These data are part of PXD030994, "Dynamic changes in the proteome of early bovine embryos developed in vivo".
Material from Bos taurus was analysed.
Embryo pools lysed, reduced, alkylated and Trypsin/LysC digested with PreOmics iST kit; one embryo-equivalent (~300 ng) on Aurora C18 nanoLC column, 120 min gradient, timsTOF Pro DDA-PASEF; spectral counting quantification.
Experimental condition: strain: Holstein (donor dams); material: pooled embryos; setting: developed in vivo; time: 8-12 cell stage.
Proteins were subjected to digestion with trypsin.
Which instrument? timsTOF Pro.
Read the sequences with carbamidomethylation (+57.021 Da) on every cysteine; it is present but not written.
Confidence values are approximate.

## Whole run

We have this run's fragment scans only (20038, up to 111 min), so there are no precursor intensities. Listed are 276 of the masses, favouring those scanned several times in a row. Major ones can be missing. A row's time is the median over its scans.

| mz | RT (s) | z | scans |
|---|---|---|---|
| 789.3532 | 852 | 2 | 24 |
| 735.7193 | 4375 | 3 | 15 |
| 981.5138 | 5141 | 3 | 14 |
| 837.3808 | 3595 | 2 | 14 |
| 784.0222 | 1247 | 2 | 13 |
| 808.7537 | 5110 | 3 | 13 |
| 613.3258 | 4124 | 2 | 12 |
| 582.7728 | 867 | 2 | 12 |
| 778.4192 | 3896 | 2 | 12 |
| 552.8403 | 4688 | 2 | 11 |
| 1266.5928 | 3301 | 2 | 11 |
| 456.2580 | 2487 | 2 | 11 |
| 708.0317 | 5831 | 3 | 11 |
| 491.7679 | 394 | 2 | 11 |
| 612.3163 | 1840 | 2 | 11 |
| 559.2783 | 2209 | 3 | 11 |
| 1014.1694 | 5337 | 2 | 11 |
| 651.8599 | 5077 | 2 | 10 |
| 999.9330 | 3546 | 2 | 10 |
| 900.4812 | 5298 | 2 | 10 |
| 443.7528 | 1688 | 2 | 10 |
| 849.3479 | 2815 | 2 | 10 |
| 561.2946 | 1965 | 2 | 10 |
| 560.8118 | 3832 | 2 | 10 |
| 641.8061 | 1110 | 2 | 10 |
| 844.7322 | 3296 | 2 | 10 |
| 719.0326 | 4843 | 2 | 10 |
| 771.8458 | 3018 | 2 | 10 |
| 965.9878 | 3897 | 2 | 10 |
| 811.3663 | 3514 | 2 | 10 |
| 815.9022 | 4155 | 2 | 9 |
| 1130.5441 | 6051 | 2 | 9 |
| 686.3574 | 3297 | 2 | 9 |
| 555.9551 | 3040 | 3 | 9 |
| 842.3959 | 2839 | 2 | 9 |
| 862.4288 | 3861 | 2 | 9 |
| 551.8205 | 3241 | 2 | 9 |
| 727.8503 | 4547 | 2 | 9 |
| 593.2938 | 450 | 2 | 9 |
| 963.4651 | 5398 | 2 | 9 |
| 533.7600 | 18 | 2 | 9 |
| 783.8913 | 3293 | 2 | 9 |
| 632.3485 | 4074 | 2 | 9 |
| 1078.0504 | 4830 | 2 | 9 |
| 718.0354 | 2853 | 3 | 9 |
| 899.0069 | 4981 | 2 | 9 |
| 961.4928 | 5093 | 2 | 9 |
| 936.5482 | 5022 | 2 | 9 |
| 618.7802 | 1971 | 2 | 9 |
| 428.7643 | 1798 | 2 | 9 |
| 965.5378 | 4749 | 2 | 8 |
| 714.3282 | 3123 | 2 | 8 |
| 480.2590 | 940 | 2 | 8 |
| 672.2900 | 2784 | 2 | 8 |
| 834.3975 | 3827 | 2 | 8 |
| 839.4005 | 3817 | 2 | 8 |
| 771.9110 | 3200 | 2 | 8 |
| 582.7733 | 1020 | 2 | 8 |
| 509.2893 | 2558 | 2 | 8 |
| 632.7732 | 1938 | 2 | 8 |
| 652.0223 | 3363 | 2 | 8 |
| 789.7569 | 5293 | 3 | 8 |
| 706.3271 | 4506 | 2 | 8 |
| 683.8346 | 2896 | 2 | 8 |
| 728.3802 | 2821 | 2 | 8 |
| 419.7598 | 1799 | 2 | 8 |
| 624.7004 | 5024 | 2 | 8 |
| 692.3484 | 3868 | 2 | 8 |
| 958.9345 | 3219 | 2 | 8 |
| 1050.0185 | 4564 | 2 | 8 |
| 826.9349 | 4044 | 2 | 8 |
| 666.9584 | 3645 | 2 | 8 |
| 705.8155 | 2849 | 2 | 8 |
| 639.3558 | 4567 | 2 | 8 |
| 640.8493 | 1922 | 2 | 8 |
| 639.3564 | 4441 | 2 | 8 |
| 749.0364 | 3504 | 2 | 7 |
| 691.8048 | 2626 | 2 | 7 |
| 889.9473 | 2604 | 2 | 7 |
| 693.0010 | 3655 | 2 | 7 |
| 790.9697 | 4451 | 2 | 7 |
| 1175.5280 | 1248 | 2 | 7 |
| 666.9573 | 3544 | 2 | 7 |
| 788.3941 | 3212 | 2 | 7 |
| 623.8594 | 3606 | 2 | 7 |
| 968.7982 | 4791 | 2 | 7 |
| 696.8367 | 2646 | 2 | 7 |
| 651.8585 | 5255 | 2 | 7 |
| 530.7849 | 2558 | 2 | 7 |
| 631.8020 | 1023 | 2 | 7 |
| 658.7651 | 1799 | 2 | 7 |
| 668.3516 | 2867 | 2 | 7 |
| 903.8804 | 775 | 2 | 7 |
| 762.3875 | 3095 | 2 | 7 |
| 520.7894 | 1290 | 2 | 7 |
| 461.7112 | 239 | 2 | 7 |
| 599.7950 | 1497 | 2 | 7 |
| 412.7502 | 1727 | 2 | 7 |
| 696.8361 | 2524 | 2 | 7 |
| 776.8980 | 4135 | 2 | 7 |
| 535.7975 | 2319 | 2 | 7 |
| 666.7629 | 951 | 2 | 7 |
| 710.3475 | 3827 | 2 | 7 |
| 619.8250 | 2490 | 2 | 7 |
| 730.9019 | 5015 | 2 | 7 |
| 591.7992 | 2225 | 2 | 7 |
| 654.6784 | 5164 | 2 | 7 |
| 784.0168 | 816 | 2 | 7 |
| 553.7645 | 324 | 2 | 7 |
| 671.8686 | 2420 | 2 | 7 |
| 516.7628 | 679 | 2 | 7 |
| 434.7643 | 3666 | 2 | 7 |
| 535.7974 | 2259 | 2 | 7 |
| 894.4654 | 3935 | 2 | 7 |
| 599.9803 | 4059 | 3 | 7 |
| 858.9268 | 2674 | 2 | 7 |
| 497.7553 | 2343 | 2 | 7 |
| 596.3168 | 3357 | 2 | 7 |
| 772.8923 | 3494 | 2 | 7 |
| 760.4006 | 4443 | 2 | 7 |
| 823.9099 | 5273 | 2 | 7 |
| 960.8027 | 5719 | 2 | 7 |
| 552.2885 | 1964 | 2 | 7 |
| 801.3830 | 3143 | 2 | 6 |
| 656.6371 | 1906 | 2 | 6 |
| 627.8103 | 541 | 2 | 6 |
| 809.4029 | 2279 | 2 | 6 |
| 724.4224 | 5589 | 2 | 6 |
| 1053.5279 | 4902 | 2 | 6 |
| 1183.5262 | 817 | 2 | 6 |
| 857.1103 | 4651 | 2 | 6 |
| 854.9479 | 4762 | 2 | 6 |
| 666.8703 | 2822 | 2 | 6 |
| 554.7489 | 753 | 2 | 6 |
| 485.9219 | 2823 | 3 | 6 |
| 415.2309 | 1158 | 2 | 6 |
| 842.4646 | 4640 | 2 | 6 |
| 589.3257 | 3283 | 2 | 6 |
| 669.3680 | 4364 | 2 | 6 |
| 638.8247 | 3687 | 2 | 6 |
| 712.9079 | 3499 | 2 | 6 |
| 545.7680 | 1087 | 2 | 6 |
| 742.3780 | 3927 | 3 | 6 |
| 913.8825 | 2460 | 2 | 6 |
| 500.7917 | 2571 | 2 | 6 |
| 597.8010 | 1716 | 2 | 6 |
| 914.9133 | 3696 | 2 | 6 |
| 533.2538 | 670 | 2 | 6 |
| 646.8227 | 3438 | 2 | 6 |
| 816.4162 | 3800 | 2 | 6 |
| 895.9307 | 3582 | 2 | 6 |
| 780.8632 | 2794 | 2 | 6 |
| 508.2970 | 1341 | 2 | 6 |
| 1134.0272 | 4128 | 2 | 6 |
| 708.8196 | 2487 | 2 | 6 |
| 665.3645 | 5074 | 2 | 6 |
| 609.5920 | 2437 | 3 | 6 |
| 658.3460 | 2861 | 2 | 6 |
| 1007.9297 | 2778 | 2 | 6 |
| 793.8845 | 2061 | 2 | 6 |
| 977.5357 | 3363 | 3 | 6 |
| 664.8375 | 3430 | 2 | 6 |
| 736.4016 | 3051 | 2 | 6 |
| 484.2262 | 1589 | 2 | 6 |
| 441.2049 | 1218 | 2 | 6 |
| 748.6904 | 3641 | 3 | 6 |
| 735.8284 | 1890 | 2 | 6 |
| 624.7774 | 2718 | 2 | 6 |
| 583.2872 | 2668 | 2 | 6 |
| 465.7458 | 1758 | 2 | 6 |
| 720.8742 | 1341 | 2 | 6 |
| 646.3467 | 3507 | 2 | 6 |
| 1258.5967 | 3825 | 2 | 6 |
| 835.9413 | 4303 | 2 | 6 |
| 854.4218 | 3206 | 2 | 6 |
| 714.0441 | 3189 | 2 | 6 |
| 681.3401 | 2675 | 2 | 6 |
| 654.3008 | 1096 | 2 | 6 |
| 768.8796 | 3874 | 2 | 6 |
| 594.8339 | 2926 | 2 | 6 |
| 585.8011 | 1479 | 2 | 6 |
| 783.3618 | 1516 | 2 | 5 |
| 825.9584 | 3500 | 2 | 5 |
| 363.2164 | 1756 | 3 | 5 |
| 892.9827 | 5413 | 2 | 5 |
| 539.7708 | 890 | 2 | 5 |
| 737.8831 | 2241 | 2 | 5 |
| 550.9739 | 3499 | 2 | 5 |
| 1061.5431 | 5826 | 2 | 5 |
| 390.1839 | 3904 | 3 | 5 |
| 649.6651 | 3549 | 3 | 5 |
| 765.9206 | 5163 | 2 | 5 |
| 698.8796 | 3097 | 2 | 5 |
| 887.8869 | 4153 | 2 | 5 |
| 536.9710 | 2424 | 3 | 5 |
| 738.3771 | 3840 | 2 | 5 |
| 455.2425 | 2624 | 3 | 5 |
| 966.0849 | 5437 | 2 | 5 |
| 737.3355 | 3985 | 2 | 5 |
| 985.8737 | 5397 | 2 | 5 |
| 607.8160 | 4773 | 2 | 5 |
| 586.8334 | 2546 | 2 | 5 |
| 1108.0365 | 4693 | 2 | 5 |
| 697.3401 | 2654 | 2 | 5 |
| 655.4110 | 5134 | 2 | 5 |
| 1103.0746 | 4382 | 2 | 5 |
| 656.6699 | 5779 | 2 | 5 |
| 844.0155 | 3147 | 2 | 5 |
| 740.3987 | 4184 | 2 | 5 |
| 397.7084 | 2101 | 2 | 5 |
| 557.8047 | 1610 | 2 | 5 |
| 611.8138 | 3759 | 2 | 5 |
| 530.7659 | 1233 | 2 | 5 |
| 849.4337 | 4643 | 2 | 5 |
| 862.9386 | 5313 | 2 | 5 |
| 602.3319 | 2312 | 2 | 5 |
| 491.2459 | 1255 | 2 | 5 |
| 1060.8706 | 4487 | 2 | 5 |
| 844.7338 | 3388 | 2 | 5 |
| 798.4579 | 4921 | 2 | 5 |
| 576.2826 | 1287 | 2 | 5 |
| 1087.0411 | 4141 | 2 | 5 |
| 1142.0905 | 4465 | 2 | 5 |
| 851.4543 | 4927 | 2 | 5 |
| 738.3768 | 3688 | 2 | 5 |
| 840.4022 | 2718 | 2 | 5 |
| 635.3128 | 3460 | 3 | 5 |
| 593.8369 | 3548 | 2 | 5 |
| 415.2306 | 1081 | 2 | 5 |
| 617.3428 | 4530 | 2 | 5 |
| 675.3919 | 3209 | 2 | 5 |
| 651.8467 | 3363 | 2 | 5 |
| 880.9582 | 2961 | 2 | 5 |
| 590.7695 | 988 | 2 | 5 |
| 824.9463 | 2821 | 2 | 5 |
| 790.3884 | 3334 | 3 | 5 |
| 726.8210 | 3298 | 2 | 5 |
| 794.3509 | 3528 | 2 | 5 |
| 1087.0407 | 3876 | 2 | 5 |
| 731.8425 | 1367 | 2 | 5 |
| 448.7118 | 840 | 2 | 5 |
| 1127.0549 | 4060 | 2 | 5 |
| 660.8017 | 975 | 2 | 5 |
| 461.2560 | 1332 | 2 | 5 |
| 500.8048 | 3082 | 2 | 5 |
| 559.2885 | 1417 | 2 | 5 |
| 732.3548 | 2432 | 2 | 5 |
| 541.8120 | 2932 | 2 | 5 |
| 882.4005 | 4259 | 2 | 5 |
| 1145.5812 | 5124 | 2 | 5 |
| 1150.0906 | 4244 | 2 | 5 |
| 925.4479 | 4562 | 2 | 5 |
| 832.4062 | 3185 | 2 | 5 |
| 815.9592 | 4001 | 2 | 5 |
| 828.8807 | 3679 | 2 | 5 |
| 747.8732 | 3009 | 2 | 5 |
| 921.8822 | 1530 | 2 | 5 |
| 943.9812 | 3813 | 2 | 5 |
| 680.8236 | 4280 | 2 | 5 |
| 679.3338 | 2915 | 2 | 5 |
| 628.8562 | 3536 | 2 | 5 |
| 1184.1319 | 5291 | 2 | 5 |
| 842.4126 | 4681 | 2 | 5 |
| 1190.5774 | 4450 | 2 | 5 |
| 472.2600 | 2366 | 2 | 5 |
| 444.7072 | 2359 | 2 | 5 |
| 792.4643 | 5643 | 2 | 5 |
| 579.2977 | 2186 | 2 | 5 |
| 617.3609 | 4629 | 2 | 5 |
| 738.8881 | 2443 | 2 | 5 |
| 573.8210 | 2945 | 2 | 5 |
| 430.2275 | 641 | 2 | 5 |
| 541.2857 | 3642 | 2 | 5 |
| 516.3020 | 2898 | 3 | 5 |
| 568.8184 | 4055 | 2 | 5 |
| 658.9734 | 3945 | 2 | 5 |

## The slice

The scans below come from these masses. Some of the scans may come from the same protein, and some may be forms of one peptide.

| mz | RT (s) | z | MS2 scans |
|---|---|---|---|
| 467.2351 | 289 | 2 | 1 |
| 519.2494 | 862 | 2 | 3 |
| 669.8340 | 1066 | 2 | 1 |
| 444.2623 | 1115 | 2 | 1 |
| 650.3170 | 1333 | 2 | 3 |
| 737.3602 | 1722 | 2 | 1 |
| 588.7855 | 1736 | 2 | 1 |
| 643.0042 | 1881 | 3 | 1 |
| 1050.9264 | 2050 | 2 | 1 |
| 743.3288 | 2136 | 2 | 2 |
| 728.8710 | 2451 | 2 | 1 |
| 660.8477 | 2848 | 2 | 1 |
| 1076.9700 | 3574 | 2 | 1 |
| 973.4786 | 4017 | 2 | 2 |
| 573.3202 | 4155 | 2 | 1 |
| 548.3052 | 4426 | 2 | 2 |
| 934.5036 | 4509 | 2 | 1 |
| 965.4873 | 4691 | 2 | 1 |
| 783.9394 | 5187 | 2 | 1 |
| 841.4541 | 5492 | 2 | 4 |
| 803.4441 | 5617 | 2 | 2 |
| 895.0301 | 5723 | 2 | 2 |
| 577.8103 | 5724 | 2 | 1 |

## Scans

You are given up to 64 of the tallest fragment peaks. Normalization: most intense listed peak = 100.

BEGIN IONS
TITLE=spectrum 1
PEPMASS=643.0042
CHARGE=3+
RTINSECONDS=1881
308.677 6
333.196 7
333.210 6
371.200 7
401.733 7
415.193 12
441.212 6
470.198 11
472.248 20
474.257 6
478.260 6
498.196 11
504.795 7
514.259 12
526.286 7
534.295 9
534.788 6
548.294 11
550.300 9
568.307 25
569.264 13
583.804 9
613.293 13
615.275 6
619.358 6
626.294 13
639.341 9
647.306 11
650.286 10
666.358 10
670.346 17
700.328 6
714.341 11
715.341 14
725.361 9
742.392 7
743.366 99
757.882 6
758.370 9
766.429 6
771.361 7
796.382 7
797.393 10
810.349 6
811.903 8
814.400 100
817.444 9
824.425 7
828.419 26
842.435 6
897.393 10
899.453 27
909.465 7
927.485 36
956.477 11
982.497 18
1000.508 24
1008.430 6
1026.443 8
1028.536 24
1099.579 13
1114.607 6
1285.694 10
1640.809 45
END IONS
Proposed sequence: GTKPPSPYATLAVGDTSHK - 99%
Source protein: Extended synaptotagmin-1 (ESYT1, A0JN43)
Explained peaks: {"371.200": "y(3)", "472.248": "y(4)", "548.294": "b(11)-H2O++", "550.300": "y(11)++", "568.307": "b(6)", "569.264": "y(5)-H2O", "583.804": "b(12)-H2O++", "613.293": "internal PPSPYA", "626.294": "y(6)-H2O", "715.341": "y(14)-NH3++", "725.361": "y(7)-H2O", "743.366": "y(7)", "796.382": "y(8)-H2O", "811.903": "y(16)-H2O++", "814.400": "y(8)", "828.419": "b(8)", "899.453": "b(9)", "909.465": "y(9)-H2O", "927.485": "y(9)", "982.497": "b(10)-H2O", "1000.508": "b(10)", "1028.536": "y(10)", "1099.579": "y(11)", "1640.809": "y(16)"}

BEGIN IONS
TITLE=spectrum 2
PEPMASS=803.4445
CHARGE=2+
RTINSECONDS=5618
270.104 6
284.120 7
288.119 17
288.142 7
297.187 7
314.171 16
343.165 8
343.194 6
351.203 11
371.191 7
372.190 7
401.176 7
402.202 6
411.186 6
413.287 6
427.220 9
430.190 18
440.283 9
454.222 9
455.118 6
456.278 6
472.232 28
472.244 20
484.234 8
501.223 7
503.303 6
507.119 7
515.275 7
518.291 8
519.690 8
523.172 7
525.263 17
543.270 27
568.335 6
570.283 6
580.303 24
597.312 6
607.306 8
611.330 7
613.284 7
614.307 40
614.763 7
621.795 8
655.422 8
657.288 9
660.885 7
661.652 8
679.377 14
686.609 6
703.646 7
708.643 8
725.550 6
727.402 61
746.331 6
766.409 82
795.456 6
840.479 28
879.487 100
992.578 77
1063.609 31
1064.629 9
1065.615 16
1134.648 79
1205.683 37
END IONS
Proposed sequence: SAELAAALLSVYLER - 99%
Source protein: Extended synaptotagmin-1 (ESYT1, A0JN43)
Explained peaks: {"270.104": "b(3)-H2O", "288.119": "b(3)", "314.171": "internal AEL", "454.222": "b(5)-H2O", "472.244": "b(5)", "525.263": "b(6)-H2O", "543.270": "b(6)", "580.303": "y(4)", "614.307": "b(7)", "679.377": "y(5)", "727.402": "b(8)", "766.409": "y(6)", "840.479": "b(9)", "879.487": "y(7)", "992.578": "y(8)", "1063.609": "y(9)", "1134.648": "y(10)", "1205.683": "y(11)"}

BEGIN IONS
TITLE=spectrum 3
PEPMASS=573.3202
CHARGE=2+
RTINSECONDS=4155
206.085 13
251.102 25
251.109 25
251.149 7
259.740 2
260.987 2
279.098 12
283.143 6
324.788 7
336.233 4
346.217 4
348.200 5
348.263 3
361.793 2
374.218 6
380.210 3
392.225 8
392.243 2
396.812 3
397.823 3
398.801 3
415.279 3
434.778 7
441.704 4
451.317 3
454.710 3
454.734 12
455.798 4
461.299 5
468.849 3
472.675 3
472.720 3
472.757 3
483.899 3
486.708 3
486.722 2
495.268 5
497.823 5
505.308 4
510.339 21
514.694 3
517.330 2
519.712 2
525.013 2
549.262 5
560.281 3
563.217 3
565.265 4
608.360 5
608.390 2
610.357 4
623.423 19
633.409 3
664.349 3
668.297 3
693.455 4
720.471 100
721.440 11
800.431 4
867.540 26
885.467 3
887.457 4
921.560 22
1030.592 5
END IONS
Proposed sequence: DYFPIHLIK - 99%
Source protein: 2-acylglycerol O-acyltransferase 1 (MOGAT1, Q70VZ7)
Explained peaks: {"251.102": "a(2)", "251.149": "internal IH", "279.098": "b(2)", "348.200": "internal PIH", "495.268": "internal FPIH", "510.339": "y(4)", "623.423": "y(5)", "720.471": "y(6)", "867.540": "y(7)", "1030.592": "y(8)"}

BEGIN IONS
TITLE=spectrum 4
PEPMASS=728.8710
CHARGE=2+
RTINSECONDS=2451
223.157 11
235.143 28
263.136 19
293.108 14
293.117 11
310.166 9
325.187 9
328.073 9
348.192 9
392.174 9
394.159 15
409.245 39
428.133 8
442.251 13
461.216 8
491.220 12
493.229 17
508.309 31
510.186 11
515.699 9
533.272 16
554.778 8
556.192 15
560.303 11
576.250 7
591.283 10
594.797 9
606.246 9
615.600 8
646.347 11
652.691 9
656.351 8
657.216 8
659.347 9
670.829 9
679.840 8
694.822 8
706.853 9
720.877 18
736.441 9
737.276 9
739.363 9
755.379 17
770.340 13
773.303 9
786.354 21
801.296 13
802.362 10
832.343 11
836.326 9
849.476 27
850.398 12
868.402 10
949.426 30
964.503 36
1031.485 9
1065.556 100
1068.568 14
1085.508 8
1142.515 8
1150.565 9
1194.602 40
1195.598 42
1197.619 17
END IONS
Proposed sequence: VYETDNNIVVYK - 99%
Source protein: 6-pyruvoyl tetrahydrobiopterin synthase (A0A3Q1MA59)
Explained peaks: {"235.143": "a(2)", "263.136": "b(2)", "392.174": "b(3)", "394.159": "internal YET", "409.245": "y(3)", "493.229": "b(4)", "508.309": "y(4)", "533.272": "y(9)++", "670.829": "y(11)-NH3++", "836.326": "b(7)", "849.476": "y(7)", "949.426": "b(8)", "964.503": "y(8)", "1031.485": "b(9)-NH3", "1065.556": "y(9)", "1194.602": "y(10)", "1195.598": "y(10) isotope"}

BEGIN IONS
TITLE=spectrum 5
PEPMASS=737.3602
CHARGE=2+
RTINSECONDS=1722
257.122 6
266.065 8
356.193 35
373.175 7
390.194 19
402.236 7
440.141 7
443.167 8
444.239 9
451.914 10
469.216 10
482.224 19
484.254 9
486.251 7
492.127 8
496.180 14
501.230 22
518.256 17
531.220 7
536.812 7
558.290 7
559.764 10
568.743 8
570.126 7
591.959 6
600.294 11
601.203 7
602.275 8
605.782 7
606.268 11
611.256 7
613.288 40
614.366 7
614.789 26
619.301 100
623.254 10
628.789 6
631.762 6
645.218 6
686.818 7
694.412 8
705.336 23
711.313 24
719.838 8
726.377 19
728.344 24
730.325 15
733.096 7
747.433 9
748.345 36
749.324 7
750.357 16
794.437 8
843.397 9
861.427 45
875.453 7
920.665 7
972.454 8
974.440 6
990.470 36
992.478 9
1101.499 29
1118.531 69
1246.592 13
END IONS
Proposed sequence: NLQQELETQNEK - 99%
Source protein: Kinesin-like protein (KIF23, A5D7N6)
Explained peaks: {"257.122": "internal QQ", "356.193": "b(3)", "373.175": "y(3)-NH3", "390.194": "y(3)", "484.254": "b(4)", "501.230": "y(4)-NH3", "518.256": "y(4)", "559.764": "y(9)++", "602.275": "y(5)-NH3", "613.288": "b(5)", "614.789": "y(10)-H2O++", "619.301": "y(5)", "726.377": "b(6)", "728.344": "p-H2O++", "730.325": "y(6)-H2O", "748.345": "y(6)", "861.427": "y(7)", "972.454": "y(8)-H2O", "990.470": "y(8)", "1101.499": "y(9)-NH3", "1118.531": "y(9)", "1246.592": "y(10)"}

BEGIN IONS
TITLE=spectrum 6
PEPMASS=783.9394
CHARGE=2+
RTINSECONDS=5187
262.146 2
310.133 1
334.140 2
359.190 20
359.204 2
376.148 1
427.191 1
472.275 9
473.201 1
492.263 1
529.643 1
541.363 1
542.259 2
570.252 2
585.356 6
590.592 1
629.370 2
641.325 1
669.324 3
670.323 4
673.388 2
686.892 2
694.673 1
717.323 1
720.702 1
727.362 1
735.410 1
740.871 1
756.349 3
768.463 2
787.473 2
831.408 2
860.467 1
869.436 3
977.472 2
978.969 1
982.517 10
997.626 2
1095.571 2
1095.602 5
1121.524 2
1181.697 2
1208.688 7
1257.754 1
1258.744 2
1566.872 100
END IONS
Proposed sequence: PPDPYVSLLLLPDK - 99%
Source protein: Extended synaptotagmin-1 (ESYT1, A0JN43)
Explained peaks: {"310.133": "b(3)", "359.190": "y(3)", "376.148": "internal DPY", "472.275": "y(4)", "473.201": "internal PDPY", "542.259": "a(5)", "570.252": "b(5)", "585.356": "y(5)", "629.370": "y(11)++", "641.325": "a(6)", "669.324": "b(6)", "673.388": "internal PYVSLL", "686.892": "y(12)++", "735.410": "y(13)++", "756.349": "b(7)", "869.436": "b(8)", "982.517": "b(9)", "997.626": "y(9)", "1095.602": "b(10)", "1208.688": "b(11)", "1257.754": "y(11)", "1566.872": "p"}

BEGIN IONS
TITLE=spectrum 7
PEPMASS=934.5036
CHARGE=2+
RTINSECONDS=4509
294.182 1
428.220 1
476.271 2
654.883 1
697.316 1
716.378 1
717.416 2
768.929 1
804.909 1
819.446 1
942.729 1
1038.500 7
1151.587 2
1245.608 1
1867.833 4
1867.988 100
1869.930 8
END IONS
Proposed sequence: TETIDHDLLLLQLSEK - 90%
Source protein: Complement factor D (CFD, Q3T0A3)
Explained peaks: {"476.271": "y(4)", "654.883": "y(11)++", "697.316": "b(6)", "717.416": "y(6)", "768.929": "y(13)++", "819.446": "y(14)++", "1038.500": "b(9)", "1151.587": "b(10)", "1867.988": "p"}

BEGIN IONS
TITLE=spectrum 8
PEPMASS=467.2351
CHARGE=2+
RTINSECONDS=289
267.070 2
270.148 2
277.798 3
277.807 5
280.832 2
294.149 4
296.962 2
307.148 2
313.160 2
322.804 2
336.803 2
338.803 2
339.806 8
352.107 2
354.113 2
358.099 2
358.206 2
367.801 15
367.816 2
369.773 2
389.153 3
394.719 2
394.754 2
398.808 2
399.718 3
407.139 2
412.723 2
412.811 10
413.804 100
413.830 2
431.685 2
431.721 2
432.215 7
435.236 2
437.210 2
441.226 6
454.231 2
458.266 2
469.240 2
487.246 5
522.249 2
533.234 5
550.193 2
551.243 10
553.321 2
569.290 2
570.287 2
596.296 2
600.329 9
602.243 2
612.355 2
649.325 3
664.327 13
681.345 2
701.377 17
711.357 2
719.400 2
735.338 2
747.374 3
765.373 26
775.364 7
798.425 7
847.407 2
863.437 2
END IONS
Proposed sequence: APTIEQM(ox)K - 99%
Source protein: Mitogen-activated protein kinase 1 (MAPK1, P46196)
Explained peaks: {"270.148": "b(3)", "294.149": "y(2)", "358.206": "y(3)-CH4SO", "399.718": "y(7)-CH4SO++", "431.721": "y(7)++", "435.236": "p-CH4SO++", "487.246": "y(4)-CH4SO", "533.234": "y(4)-H2O", "551.243": "y(4)", "600.329": "y(5)-CH4SO", "664.327": "y(5)", "701.377": "y(6)-CH4SO", "747.374": "y(6)-H2O", "765.373": "y(6)"}

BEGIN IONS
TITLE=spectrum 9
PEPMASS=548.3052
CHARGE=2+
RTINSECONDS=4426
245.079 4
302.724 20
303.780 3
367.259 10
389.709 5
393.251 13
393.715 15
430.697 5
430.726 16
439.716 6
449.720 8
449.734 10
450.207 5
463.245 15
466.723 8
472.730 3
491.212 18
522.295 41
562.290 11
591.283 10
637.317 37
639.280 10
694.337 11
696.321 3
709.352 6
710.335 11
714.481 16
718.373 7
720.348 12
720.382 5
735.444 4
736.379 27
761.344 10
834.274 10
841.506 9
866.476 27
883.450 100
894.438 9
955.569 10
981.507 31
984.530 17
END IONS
Proposed sequence: IVFVDEVFK - 99%
Source protein: E3 ubiquitin-protein ligase UHRF1 (UHRF1, A7E320)
Explained peaks: {"393.251": "y(3)", "491.212": "internal FVDE", "522.295": "y(4)", "637.317": "y(5)", "718.373": "y(6)-H2O", "736.379": "y(6)", "883.450": "y(7)"}

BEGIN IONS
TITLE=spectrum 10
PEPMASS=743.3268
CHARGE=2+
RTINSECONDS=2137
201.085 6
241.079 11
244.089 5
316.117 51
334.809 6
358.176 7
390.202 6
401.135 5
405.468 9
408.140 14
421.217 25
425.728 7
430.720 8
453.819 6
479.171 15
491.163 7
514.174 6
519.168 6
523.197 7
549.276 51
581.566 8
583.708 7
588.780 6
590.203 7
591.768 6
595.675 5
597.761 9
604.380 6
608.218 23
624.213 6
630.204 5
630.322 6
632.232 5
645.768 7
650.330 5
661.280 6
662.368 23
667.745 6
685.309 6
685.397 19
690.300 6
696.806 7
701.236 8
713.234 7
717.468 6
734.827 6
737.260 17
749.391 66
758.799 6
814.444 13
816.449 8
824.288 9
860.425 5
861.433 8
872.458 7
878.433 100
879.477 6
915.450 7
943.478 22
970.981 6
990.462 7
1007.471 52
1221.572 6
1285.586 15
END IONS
Proposed sequence: AEDYEESLQVM(ox)R - 99%
Source protein: Kinesin-like protein (KIF23, A5D7N6)
Explained peaks: {"201.085": "b(2)", "316.117": "b(3)", "408.140": "internal EDY", "421.217": "y(3)", "430.720": "y(7)-H2O++", "479.171": "b(4)", "549.276": "y(4)", "590.203": "b(5)-H2O", "608.218": "b(5)", "662.368": "y(5)", "685.397": "y(6)-CH4SO", "734.827": "p-NH3++", "737.260": "b(6)", "749.391": "y(6)", "824.288": "b(7)", "860.425": "y(7)-H2O", "878.433": "y(7)", "943.478": "y(8)-CH4SO", "990.462": "y(8)-NH3", "1007.471": "y(8)", "1221.572": "y(10)-CH4SO", "1285.586": "y(10)"}

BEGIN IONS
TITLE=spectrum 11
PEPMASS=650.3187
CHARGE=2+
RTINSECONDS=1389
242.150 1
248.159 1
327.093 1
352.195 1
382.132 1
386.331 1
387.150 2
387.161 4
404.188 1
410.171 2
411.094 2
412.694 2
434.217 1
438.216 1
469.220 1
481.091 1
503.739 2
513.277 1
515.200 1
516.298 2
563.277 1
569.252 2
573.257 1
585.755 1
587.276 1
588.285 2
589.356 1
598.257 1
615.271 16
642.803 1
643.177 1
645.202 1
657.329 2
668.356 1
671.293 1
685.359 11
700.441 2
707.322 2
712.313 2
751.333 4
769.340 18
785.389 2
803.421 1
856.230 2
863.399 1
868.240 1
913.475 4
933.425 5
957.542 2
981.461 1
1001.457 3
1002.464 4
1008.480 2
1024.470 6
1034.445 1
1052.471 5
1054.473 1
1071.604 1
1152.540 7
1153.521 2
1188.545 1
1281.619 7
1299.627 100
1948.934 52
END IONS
Proposed sequence: RDDVEPGPWTK - 99%
Source protein: E3 ubiquitin-protein ligase UHRF1 (UHRF1, A7E320)
Explained peaks: {"248.159": "y(2)", "387.161": "b(3)", "513.277": "y(4)-H2O", "587.276": "a(5)", "615.271": "b(5)", "685.359": "y(6)", "712.313": "b(6)", "751.333": "b(7)-H2O", "769.340": "b(7)", "913.475": "y(8)", "1052.471": "b(9)", "1153.521": "b(10)", "1299.627": "p"}

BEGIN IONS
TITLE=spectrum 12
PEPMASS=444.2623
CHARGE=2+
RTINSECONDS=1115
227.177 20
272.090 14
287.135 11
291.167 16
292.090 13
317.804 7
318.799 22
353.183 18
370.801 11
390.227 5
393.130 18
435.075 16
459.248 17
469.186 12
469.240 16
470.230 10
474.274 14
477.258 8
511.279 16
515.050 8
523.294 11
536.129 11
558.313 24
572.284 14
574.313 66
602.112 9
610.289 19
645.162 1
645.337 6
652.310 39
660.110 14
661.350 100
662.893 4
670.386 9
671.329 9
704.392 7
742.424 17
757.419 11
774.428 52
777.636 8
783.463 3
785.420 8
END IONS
Proposed sequence: ILSPSVGSK - 99%
Source protein: TACC3 protein (TACC3, A6QL93)
Explained peaks: {"227.177": "b(2)", "291.167": "y(3)", "390.227": "y(4)", "459.248": "y(5)-H2O", "477.258": "y(5)", "574.313": "y(6)", "661.350": "y(7)", "757.419": "y(8)-NH3", "774.428": "y(8)"}

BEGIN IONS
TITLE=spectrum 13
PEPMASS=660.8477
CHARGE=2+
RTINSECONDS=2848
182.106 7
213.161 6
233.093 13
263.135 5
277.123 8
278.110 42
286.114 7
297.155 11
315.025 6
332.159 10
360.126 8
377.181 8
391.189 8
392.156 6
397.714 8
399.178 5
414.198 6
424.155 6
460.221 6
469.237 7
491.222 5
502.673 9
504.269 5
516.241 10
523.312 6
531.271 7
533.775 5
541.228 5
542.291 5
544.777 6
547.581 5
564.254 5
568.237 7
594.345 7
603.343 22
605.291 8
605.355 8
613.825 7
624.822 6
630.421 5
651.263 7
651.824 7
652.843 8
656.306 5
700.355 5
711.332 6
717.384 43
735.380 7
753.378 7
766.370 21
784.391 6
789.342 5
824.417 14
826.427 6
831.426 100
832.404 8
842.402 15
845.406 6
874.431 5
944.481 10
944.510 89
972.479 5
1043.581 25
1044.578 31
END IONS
Proposed sequence: YNVLNNVETVR - 99%
Source protein: Phospholipase A2 (PLA2G4F, F1MNU5)
Explained peaks: {"278.110": "b(2)", "377.181": "b(3)", "504.269": "y(4)", "603.343": "y(5)", "700.355": "y(6)-NH3", "717.384": "y(6)", "831.426": "y(7)", "944.510": "y(8)", "1043.581": "y(9)", "1044.578": "y(9) isotope"}

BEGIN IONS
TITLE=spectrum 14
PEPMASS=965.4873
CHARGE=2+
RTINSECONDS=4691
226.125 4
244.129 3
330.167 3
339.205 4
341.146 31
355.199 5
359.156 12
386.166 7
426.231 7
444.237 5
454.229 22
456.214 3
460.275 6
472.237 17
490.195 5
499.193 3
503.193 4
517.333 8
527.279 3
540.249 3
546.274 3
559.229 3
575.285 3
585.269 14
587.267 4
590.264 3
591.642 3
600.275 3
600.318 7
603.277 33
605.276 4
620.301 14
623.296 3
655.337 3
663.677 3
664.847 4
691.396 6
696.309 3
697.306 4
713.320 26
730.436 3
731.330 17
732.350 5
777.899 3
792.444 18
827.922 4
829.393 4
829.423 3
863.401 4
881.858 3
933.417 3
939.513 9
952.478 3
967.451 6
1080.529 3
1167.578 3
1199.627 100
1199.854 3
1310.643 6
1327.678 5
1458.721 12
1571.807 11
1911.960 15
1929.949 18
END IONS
Proposed sequence: DAATIMQPYFTSSGLVTK - 90%
Source protein: Cytoplasmic dynein 1 heavy chain 1 (DYNC1H1, E1BDX8)
Explained peaks: {"244.129": "internal AAT", "341.146": "b(4)-H2O", "359.156": "b(4)", "454.229": "b(5)-H2O", "472.237": "b(5)", "517.333": "y(5)", "575.285": "a(6)", "585.269": "b(6)-H2O", "600.318": "y(11)++", "603.277": "b(6)", "655.337": "y(12)-H2O++", "691.396": "y(7)", "713.320": "b(7)-H2O", "731.330": "b(7)", "777.899": "y(14)-NH3++", "792.444": "y(8)", "827.922": "y(15)-H2O++", "939.513": "y(9)", "1199.627": "y(11)", "1310.643": "y(12)-NH3", "1327.678": "y(12)", "1458.721": "y(13)", "1571.807": "y(14)", "1929.949": "p"}

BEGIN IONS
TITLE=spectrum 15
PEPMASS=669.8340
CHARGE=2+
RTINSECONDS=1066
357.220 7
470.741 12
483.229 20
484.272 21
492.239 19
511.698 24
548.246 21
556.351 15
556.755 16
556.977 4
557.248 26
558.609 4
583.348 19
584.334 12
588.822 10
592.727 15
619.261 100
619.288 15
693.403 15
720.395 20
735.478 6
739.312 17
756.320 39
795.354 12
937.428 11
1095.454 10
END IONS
Proposed sequence: LLEQVHGEEER - 99%
Source protein: B-box and SPRY domain containing (BSPRY, F1MKU3)
Explained peaks: {"483.229": "y(8)-H2O++", "484.272": "b(4)", "556.755": "y(9)++", "583.348": "b(5)", "619.261": "y(5)", "720.395": "b(6)", "756.320": "y(6)", "1095.454": "y(9)-NH3"}

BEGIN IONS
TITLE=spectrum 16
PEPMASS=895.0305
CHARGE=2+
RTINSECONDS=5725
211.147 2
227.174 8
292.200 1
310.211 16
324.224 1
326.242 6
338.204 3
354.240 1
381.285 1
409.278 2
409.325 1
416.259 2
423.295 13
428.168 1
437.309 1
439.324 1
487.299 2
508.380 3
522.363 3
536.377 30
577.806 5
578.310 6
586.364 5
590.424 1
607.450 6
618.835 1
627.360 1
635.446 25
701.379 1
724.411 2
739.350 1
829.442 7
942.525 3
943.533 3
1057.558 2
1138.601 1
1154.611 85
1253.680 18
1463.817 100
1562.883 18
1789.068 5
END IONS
Proposed sequence: LLVPLVPDLQDVAQLR - 99%
Source protein: Extended synaptotagmin-1 (ESYT1, A0JN43)
Explained peaks: {"227.174": "b(2)", "310.211": "internal LVP", "326.242": "b(3)", "409.278": "internal VPLV", "416.259": "y(3)", "423.295": "b(4)", "487.299": "y(4)", "508.380": "a(5)", "536.377": "b(5)", "577.806": "y(10)++", "578.310": "y(10)++ isotope", "586.364": "y(5)", "607.450": "a(6)", "618.835": "y(11)-NH3++", "635.446": "b(6)", "829.442": "y(7)", "942.525": "y(8)", "943.533": "y(8) isotope", "1057.558": "y(9)", "1154.611": "y(10)", "1253.680": "y(11)", "1463.817": "y(13)", "1562.883": "y(14)"}

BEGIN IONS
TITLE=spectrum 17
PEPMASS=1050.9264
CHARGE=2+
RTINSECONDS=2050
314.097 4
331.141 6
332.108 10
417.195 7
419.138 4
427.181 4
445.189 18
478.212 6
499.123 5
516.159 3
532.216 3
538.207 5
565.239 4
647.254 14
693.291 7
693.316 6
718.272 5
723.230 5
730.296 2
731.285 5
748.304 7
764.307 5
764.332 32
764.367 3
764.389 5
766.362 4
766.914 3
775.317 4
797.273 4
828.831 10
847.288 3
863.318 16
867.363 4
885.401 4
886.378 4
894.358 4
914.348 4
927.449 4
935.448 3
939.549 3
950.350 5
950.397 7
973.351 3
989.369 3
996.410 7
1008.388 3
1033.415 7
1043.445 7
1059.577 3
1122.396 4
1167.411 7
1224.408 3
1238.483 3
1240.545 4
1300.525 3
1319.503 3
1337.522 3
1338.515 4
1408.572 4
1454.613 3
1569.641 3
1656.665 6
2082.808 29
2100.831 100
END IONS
Proposed sequence: DSELSDTDSGCGLAQSESDK - 99%
Source protein: E3 ubiquitin-protein ligase UHRF1 (UHRF1, A7E320)
Explained peaks: {"314.097": "b(3)-H2O", "331.141": "internal CGL", "332.108": "b(3)", "417.195": "a(4)", "419.138": "internal SDTD", "427.181": "b(4)-H2O", "445.189": "b(4)", "478.212": "y(4)", "532.216": "b(5)", "565.239": "y(5)", "647.254": "b(6)", "693.316": "y(6)", "730.296": "b(7)-H2O", "748.304": "b(7)", "764.332": "y(7)", "828.831": "y(16)++", "863.318": "b(8)", "950.350": "b(9)", "989.369": "b(10)-H2O", "1167.411": "b(11)", "1224.408": "b(12)", "1319.503": "b(13)-H2O", "1337.522": "b(13)", "1338.515": "b(13) isotope", "1408.572": "b(14)", "1454.613": "y(14)", "1569.641": "y(15)", "1656.665": "y(16)"}

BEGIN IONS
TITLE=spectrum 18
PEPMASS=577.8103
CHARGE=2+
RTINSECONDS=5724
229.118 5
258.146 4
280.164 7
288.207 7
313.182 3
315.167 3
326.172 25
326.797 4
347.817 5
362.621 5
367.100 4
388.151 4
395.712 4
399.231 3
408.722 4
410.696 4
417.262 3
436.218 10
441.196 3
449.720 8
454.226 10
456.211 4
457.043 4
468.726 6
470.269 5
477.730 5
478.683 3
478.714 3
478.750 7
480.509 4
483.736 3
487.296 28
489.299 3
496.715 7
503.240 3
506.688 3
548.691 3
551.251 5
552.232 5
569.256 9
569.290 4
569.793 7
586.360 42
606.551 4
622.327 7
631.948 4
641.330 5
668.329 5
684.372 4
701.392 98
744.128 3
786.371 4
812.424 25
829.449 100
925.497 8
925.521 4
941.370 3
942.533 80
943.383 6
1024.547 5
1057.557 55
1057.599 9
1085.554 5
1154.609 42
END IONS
Against scan 16, this peptide measures about 634.44 Da lighter. Recurring here: scan 16's y(4), y(5), y(7), y(8) and y(9).
Proposed sequence: PDLQDVAQLR - 99%
Source protein: Extended synaptotagmin-1 (ESYT1, A0JN43)
Explained peaks: {"229.118": "internal DL", "288.207": "y(2)", "326.172": "b(3)", "399.231": "y(3)-NH3", "436.218": "b(4)-H2O", "454.226": "b(4)", "470.269": "y(4)-NH3", "487.296": "y(4)", "551.251": "b(5)-H2O", "552.232": "b(5)-NH3", "569.256": "b(5)", "569.290": "p-NH3++", "586.360": "y(5)", "668.329": "b(6)", "684.372": "y(6)-NH3", "701.392": "y(6)", "812.424": "y(7)-NH3", "829.449": "y(7)", "925.521": "y(8)-NH3", "942.533": "y(8)", "1057.557": "y(9)", "1154.609": "p"}

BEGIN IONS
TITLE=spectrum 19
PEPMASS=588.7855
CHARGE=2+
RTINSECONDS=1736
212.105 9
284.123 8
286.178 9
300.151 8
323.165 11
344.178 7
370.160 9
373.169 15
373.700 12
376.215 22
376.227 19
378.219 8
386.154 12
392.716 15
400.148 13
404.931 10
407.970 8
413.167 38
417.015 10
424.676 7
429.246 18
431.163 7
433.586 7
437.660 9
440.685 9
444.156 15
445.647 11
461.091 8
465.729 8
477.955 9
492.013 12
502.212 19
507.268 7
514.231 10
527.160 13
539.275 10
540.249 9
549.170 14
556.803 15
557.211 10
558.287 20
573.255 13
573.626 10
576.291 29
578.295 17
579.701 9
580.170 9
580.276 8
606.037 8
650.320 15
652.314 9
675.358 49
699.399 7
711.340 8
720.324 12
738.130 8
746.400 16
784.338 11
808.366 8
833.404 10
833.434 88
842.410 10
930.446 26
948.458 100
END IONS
Proposed sequence: DLDSAVEATQK - 99%
Source protein: TACC3 protein (TACC3, A6QL93)
Explained peaks: {"300.151": "internal AVE", "373.169": "internal DSAV", "373.700": "y(7)++", "376.215": "y(3)", "413.167": "b(4)-H2O", "429.246": "y(4)-H2O", "465.729": "y(9)-H2O++", "502.212": "b(5)", "558.287": "y(5)-H2O", "576.291": "y(5)", "580.276": "p-NH3++", "675.358": "y(6)", "746.400": "y(7)", "833.434": "y(8)", "930.446": "y(9)-H2O", "948.458": "y(9)"}

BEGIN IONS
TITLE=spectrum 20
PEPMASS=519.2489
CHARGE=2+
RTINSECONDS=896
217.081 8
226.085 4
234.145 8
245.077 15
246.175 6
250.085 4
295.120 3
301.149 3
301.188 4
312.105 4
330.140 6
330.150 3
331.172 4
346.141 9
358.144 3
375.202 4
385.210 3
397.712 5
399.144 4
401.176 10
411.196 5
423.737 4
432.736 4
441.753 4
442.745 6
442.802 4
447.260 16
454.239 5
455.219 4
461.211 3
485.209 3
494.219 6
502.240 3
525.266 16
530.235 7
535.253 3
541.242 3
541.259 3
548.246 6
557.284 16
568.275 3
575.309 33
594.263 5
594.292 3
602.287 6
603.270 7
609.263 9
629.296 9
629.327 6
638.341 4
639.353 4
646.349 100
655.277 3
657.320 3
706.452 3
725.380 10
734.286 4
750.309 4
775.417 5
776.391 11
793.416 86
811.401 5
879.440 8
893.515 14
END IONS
Proposed sequence: DEFAQNSVK - 99%
Source protein: Unconventional myosin-Vb (MYO5B, A0A3Q1MKF2)
Explained peaks: {"217.081": "a(2)", "245.077": "b(2)", "301.149": "internal NSV", "330.140": "internal QNS", "401.176": "internal AQNS", "447.260": "y(4)", "461.211": "internal FAQN", "575.309": "y(5)", "629.327": "y(6)-NH3", "646.349": "y(6)", "775.417": "y(7)-H2O", "776.391": "y(7)-NH3", "793.416": "y(7)"}

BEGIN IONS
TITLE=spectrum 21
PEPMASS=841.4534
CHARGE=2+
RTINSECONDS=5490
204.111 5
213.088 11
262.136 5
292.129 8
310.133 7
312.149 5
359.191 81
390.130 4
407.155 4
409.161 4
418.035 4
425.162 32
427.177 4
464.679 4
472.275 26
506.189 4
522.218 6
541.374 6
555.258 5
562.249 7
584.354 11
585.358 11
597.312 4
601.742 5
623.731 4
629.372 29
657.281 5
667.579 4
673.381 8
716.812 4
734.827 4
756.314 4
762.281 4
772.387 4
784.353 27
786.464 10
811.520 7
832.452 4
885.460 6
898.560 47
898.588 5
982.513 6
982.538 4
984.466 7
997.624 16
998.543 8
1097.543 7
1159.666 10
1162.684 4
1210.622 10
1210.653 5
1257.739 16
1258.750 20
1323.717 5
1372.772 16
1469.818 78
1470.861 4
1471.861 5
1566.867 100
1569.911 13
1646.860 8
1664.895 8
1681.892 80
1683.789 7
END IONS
Against scan 6, this peptide measures about 115.03 Da heavier. Shared peaks include scan 6's y(3), y(4), y(5), y(9), y(11) and y(11)++. Shifted by that mass: that scan's b(3) to 425.162 (b(4) here), b(6) to 784.353 (b(7) here), b(8) to 984.466 (b(9) here), b(9) to 1097.543 (b(10) here), b(10) to 1210.622 (b(11) here).
Proposed sequence: DPPDPYVSLLLLPDK - 99%
Source protein: Extended synaptotagmin-1 (ESYT1, A0JN43)
Explained peaks: {"213.088": "b(2)", "262.136": "y(2)", "292.129": "b(3)-H2O", "359.191": "y(3)", "407.155": "b(4)-H2O", "425.162": "b(4)", "472.275": "y(4)", "522.218": "b(5)", "585.358": "y(5)", "629.372": "y(11)++", "784.353": "b(7)", "811.520": "y(7)", "832.452": "p-H2O++", "898.560": "y(8)", "984.466": "b(9)", "997.624": "y(9)", "1097.543": "b(10)", "1210.622": "b(11)", "1257.739": "y(11)", "1258.750": "y(11) isotope", "1323.717": "b(12)", "1372.772": "y(12)", "1469.818": "y(13)", "1566.867": "y(14)", "1681.892": "p"}

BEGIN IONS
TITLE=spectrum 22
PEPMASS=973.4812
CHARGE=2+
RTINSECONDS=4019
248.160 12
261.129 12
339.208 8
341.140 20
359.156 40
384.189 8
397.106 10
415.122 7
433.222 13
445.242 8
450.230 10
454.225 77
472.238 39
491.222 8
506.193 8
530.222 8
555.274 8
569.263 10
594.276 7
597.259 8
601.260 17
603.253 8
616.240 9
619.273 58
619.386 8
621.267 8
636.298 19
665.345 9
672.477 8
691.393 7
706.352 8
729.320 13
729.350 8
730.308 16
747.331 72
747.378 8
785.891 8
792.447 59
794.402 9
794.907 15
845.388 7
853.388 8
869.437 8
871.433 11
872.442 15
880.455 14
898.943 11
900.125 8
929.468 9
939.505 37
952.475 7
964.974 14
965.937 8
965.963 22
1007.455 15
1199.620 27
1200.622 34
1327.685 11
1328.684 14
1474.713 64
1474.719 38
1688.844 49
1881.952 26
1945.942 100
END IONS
Relative to scan 14, this peptide measures about 15.99 Da heavier. The peaks in common include scan 14's b(4), b(5), y(7), y(8), y(9), y(11) and y(12). Moved by the same mass: scan 14's b(6) to 619.273, b(7) to 747.331, y(13) to 1474.719.
Proposed sequence: DAATIM(ox)QPYFTSSGLVTK - 99%
Source protein: Cytoplasmic dynein 1 heavy chain 1 (DYNC1H1, E1BDX8)
Explained peaks: {"248.160": "y(2)", "341.140": "b(4)-H2O", "359.156": "b(4)", "454.225": "b(5)-H2O", "472.238": "b(5)", "555.274": "b(6)-CH4SO", "601.260": "b(6)-H2O", "619.273": "b(6)", "691.393": "y(7)", "729.320": "b(7)-H2O", "729.350": "y(13)-NH3++", "730.308": "b(7)-NH3", "747.331": "b(7)", "785.891": "y(14)-NH3++", "792.447": "y(8)", "794.402": "y(14)++", "794.907": "y(14)++ isotope", "871.433": "y(16)-H2O++", "880.455": "y(16)++", "939.505": "y(9)", "964.974": "p-NH3++", "1007.455": "b(9)", "1199.620": "y(11)", "1200.622": "y(11) isotope", "1327.685": "y(12)", "1328.684": "y(12) isotope", "1474.719": "y(13)", "1688.844": "y(15)", "1945.942": "p"}

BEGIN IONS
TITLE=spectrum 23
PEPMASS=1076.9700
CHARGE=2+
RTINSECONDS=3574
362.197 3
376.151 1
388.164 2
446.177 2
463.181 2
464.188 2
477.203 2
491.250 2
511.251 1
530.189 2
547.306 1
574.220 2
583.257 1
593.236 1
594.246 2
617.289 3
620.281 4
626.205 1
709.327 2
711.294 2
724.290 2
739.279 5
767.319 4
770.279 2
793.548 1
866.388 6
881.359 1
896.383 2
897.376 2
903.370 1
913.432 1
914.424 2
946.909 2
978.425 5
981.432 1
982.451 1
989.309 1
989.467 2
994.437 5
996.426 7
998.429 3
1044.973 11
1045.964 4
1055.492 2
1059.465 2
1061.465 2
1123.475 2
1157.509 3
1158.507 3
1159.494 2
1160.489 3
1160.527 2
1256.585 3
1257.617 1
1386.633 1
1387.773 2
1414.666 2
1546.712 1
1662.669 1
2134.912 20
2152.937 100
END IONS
Proposed sequence: IM(ox)DSFEGTVYQVM(ox)EESQK - 99%
Source protein: TACC3 protein (TACC3, A6QL93)
Explained peaks: {"362.197": "y(3)", "376.151": "b(3)", "463.181": "b(4)", "491.250": "y(4)", "620.281": "y(5)", "711.294": "a(6)", "739.279": "b(6)", "767.319": "y(6)", "866.388": "y(7)", "897.376": "b(8)", "946.909": "y(16)++", "978.425": "b(9)-H2O", "994.437": "y(8)", "996.426": "b(9)", "1044.973": "p-CH4SO++", "1157.509": "y(9)", "1158.507": "y(9) isotope", "1159.494": "b(10)", "1160.489": "b(10) isotope", "1256.585": "y(10)", "1386.633": "b(12)", "1414.666": "y(12)", "1662.669": "b(14)", "2152.937": "p"}

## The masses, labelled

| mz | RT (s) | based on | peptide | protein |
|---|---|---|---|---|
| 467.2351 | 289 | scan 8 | APTIEQM(ox)K | MAPK1 |
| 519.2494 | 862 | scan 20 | DEFAQNSVK | MYO5B |
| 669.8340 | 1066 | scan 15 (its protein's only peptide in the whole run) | LLEQVHGEEER | BSPRY (rests on one peptide) |
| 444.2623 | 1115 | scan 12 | ILSPSVGSK | TACC3 |
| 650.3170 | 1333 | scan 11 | RDDVEPGPWTK | UHRF1 |
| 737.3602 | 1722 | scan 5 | NLQQELETQNEK | KIF23 |
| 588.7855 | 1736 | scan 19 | DLDSAVEATQK | TACC3 |
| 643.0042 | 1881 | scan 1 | GTKPPSPYATLAVGDTSHK | ESYT1 |
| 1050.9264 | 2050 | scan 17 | DSELSDTDSGCGLAQSESDK | UHRF1 |
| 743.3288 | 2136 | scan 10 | AEDYEESLQVM(ox)R | KIF23 |
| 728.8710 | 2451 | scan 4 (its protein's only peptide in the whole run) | VYETDNNIVVYK | 6-pyruvoyl tetrahydrobiopterin synthase (A0A3Q1MA59) (rests on one peptide) |
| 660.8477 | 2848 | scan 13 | YNVLNNVETVR | PLA2G4F |
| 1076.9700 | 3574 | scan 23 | IM(ox)DSFEGTVYQVM(ox)EESQK | TACC3 |
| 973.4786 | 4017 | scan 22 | DAATIM(ox)QPYFTSSGLVTK | DYNC1H1 |
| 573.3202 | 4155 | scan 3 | DYFPIHLIK | MOGAT1 |
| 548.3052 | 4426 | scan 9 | IVFVDEVFK | UHRF1 |
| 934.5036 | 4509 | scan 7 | TETIDHDLLLLQLSEK | CFD |
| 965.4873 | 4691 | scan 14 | DAATIMQPYFTSSGLVTK | DYNC1H1 |
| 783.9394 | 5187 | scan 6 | PPDPYVSLLLLPDK | ESYT1 |
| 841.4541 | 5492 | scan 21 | DPPDPYVSLLLLPDK | ESYT1 |
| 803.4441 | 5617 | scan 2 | SAELAAALLSVYLER | ESYT1 |
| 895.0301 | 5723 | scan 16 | LLVPLVPDLQDVAQLR | ESYT1 |
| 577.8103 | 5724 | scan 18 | PDLQDVAQLR | ESYT1 |

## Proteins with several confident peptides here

- Scans 1, 2, 6, 16, 18 and 21: 6 peptides of Extended synaptotagmin-1 (ESYT1, A0JN43). These scans cover residues 312-327, 795-809, 818-836 and 1006-1020 of its 1106 residues.
- Scans 5 and 10: 2 peptides of Kinesin-like protein (KIF23, A5D7N6). These scans cover residues 417-428 and 589-600 of its 952 residues.
- Scans 9, 11 and 17: 3 peptides of E3 ubiquitin-protein ligase UHRF1 (UHRF1, A7E320). These scans cover residues 94-113, 275-283 and 586-596 of its 786 residues.
- Scans 12, 19 and 23: 3 peptides of TACC3 protein (TACC3, A6QL93). These scans cover residues 69-77, 615-625 and 647-664 of its 810 residues.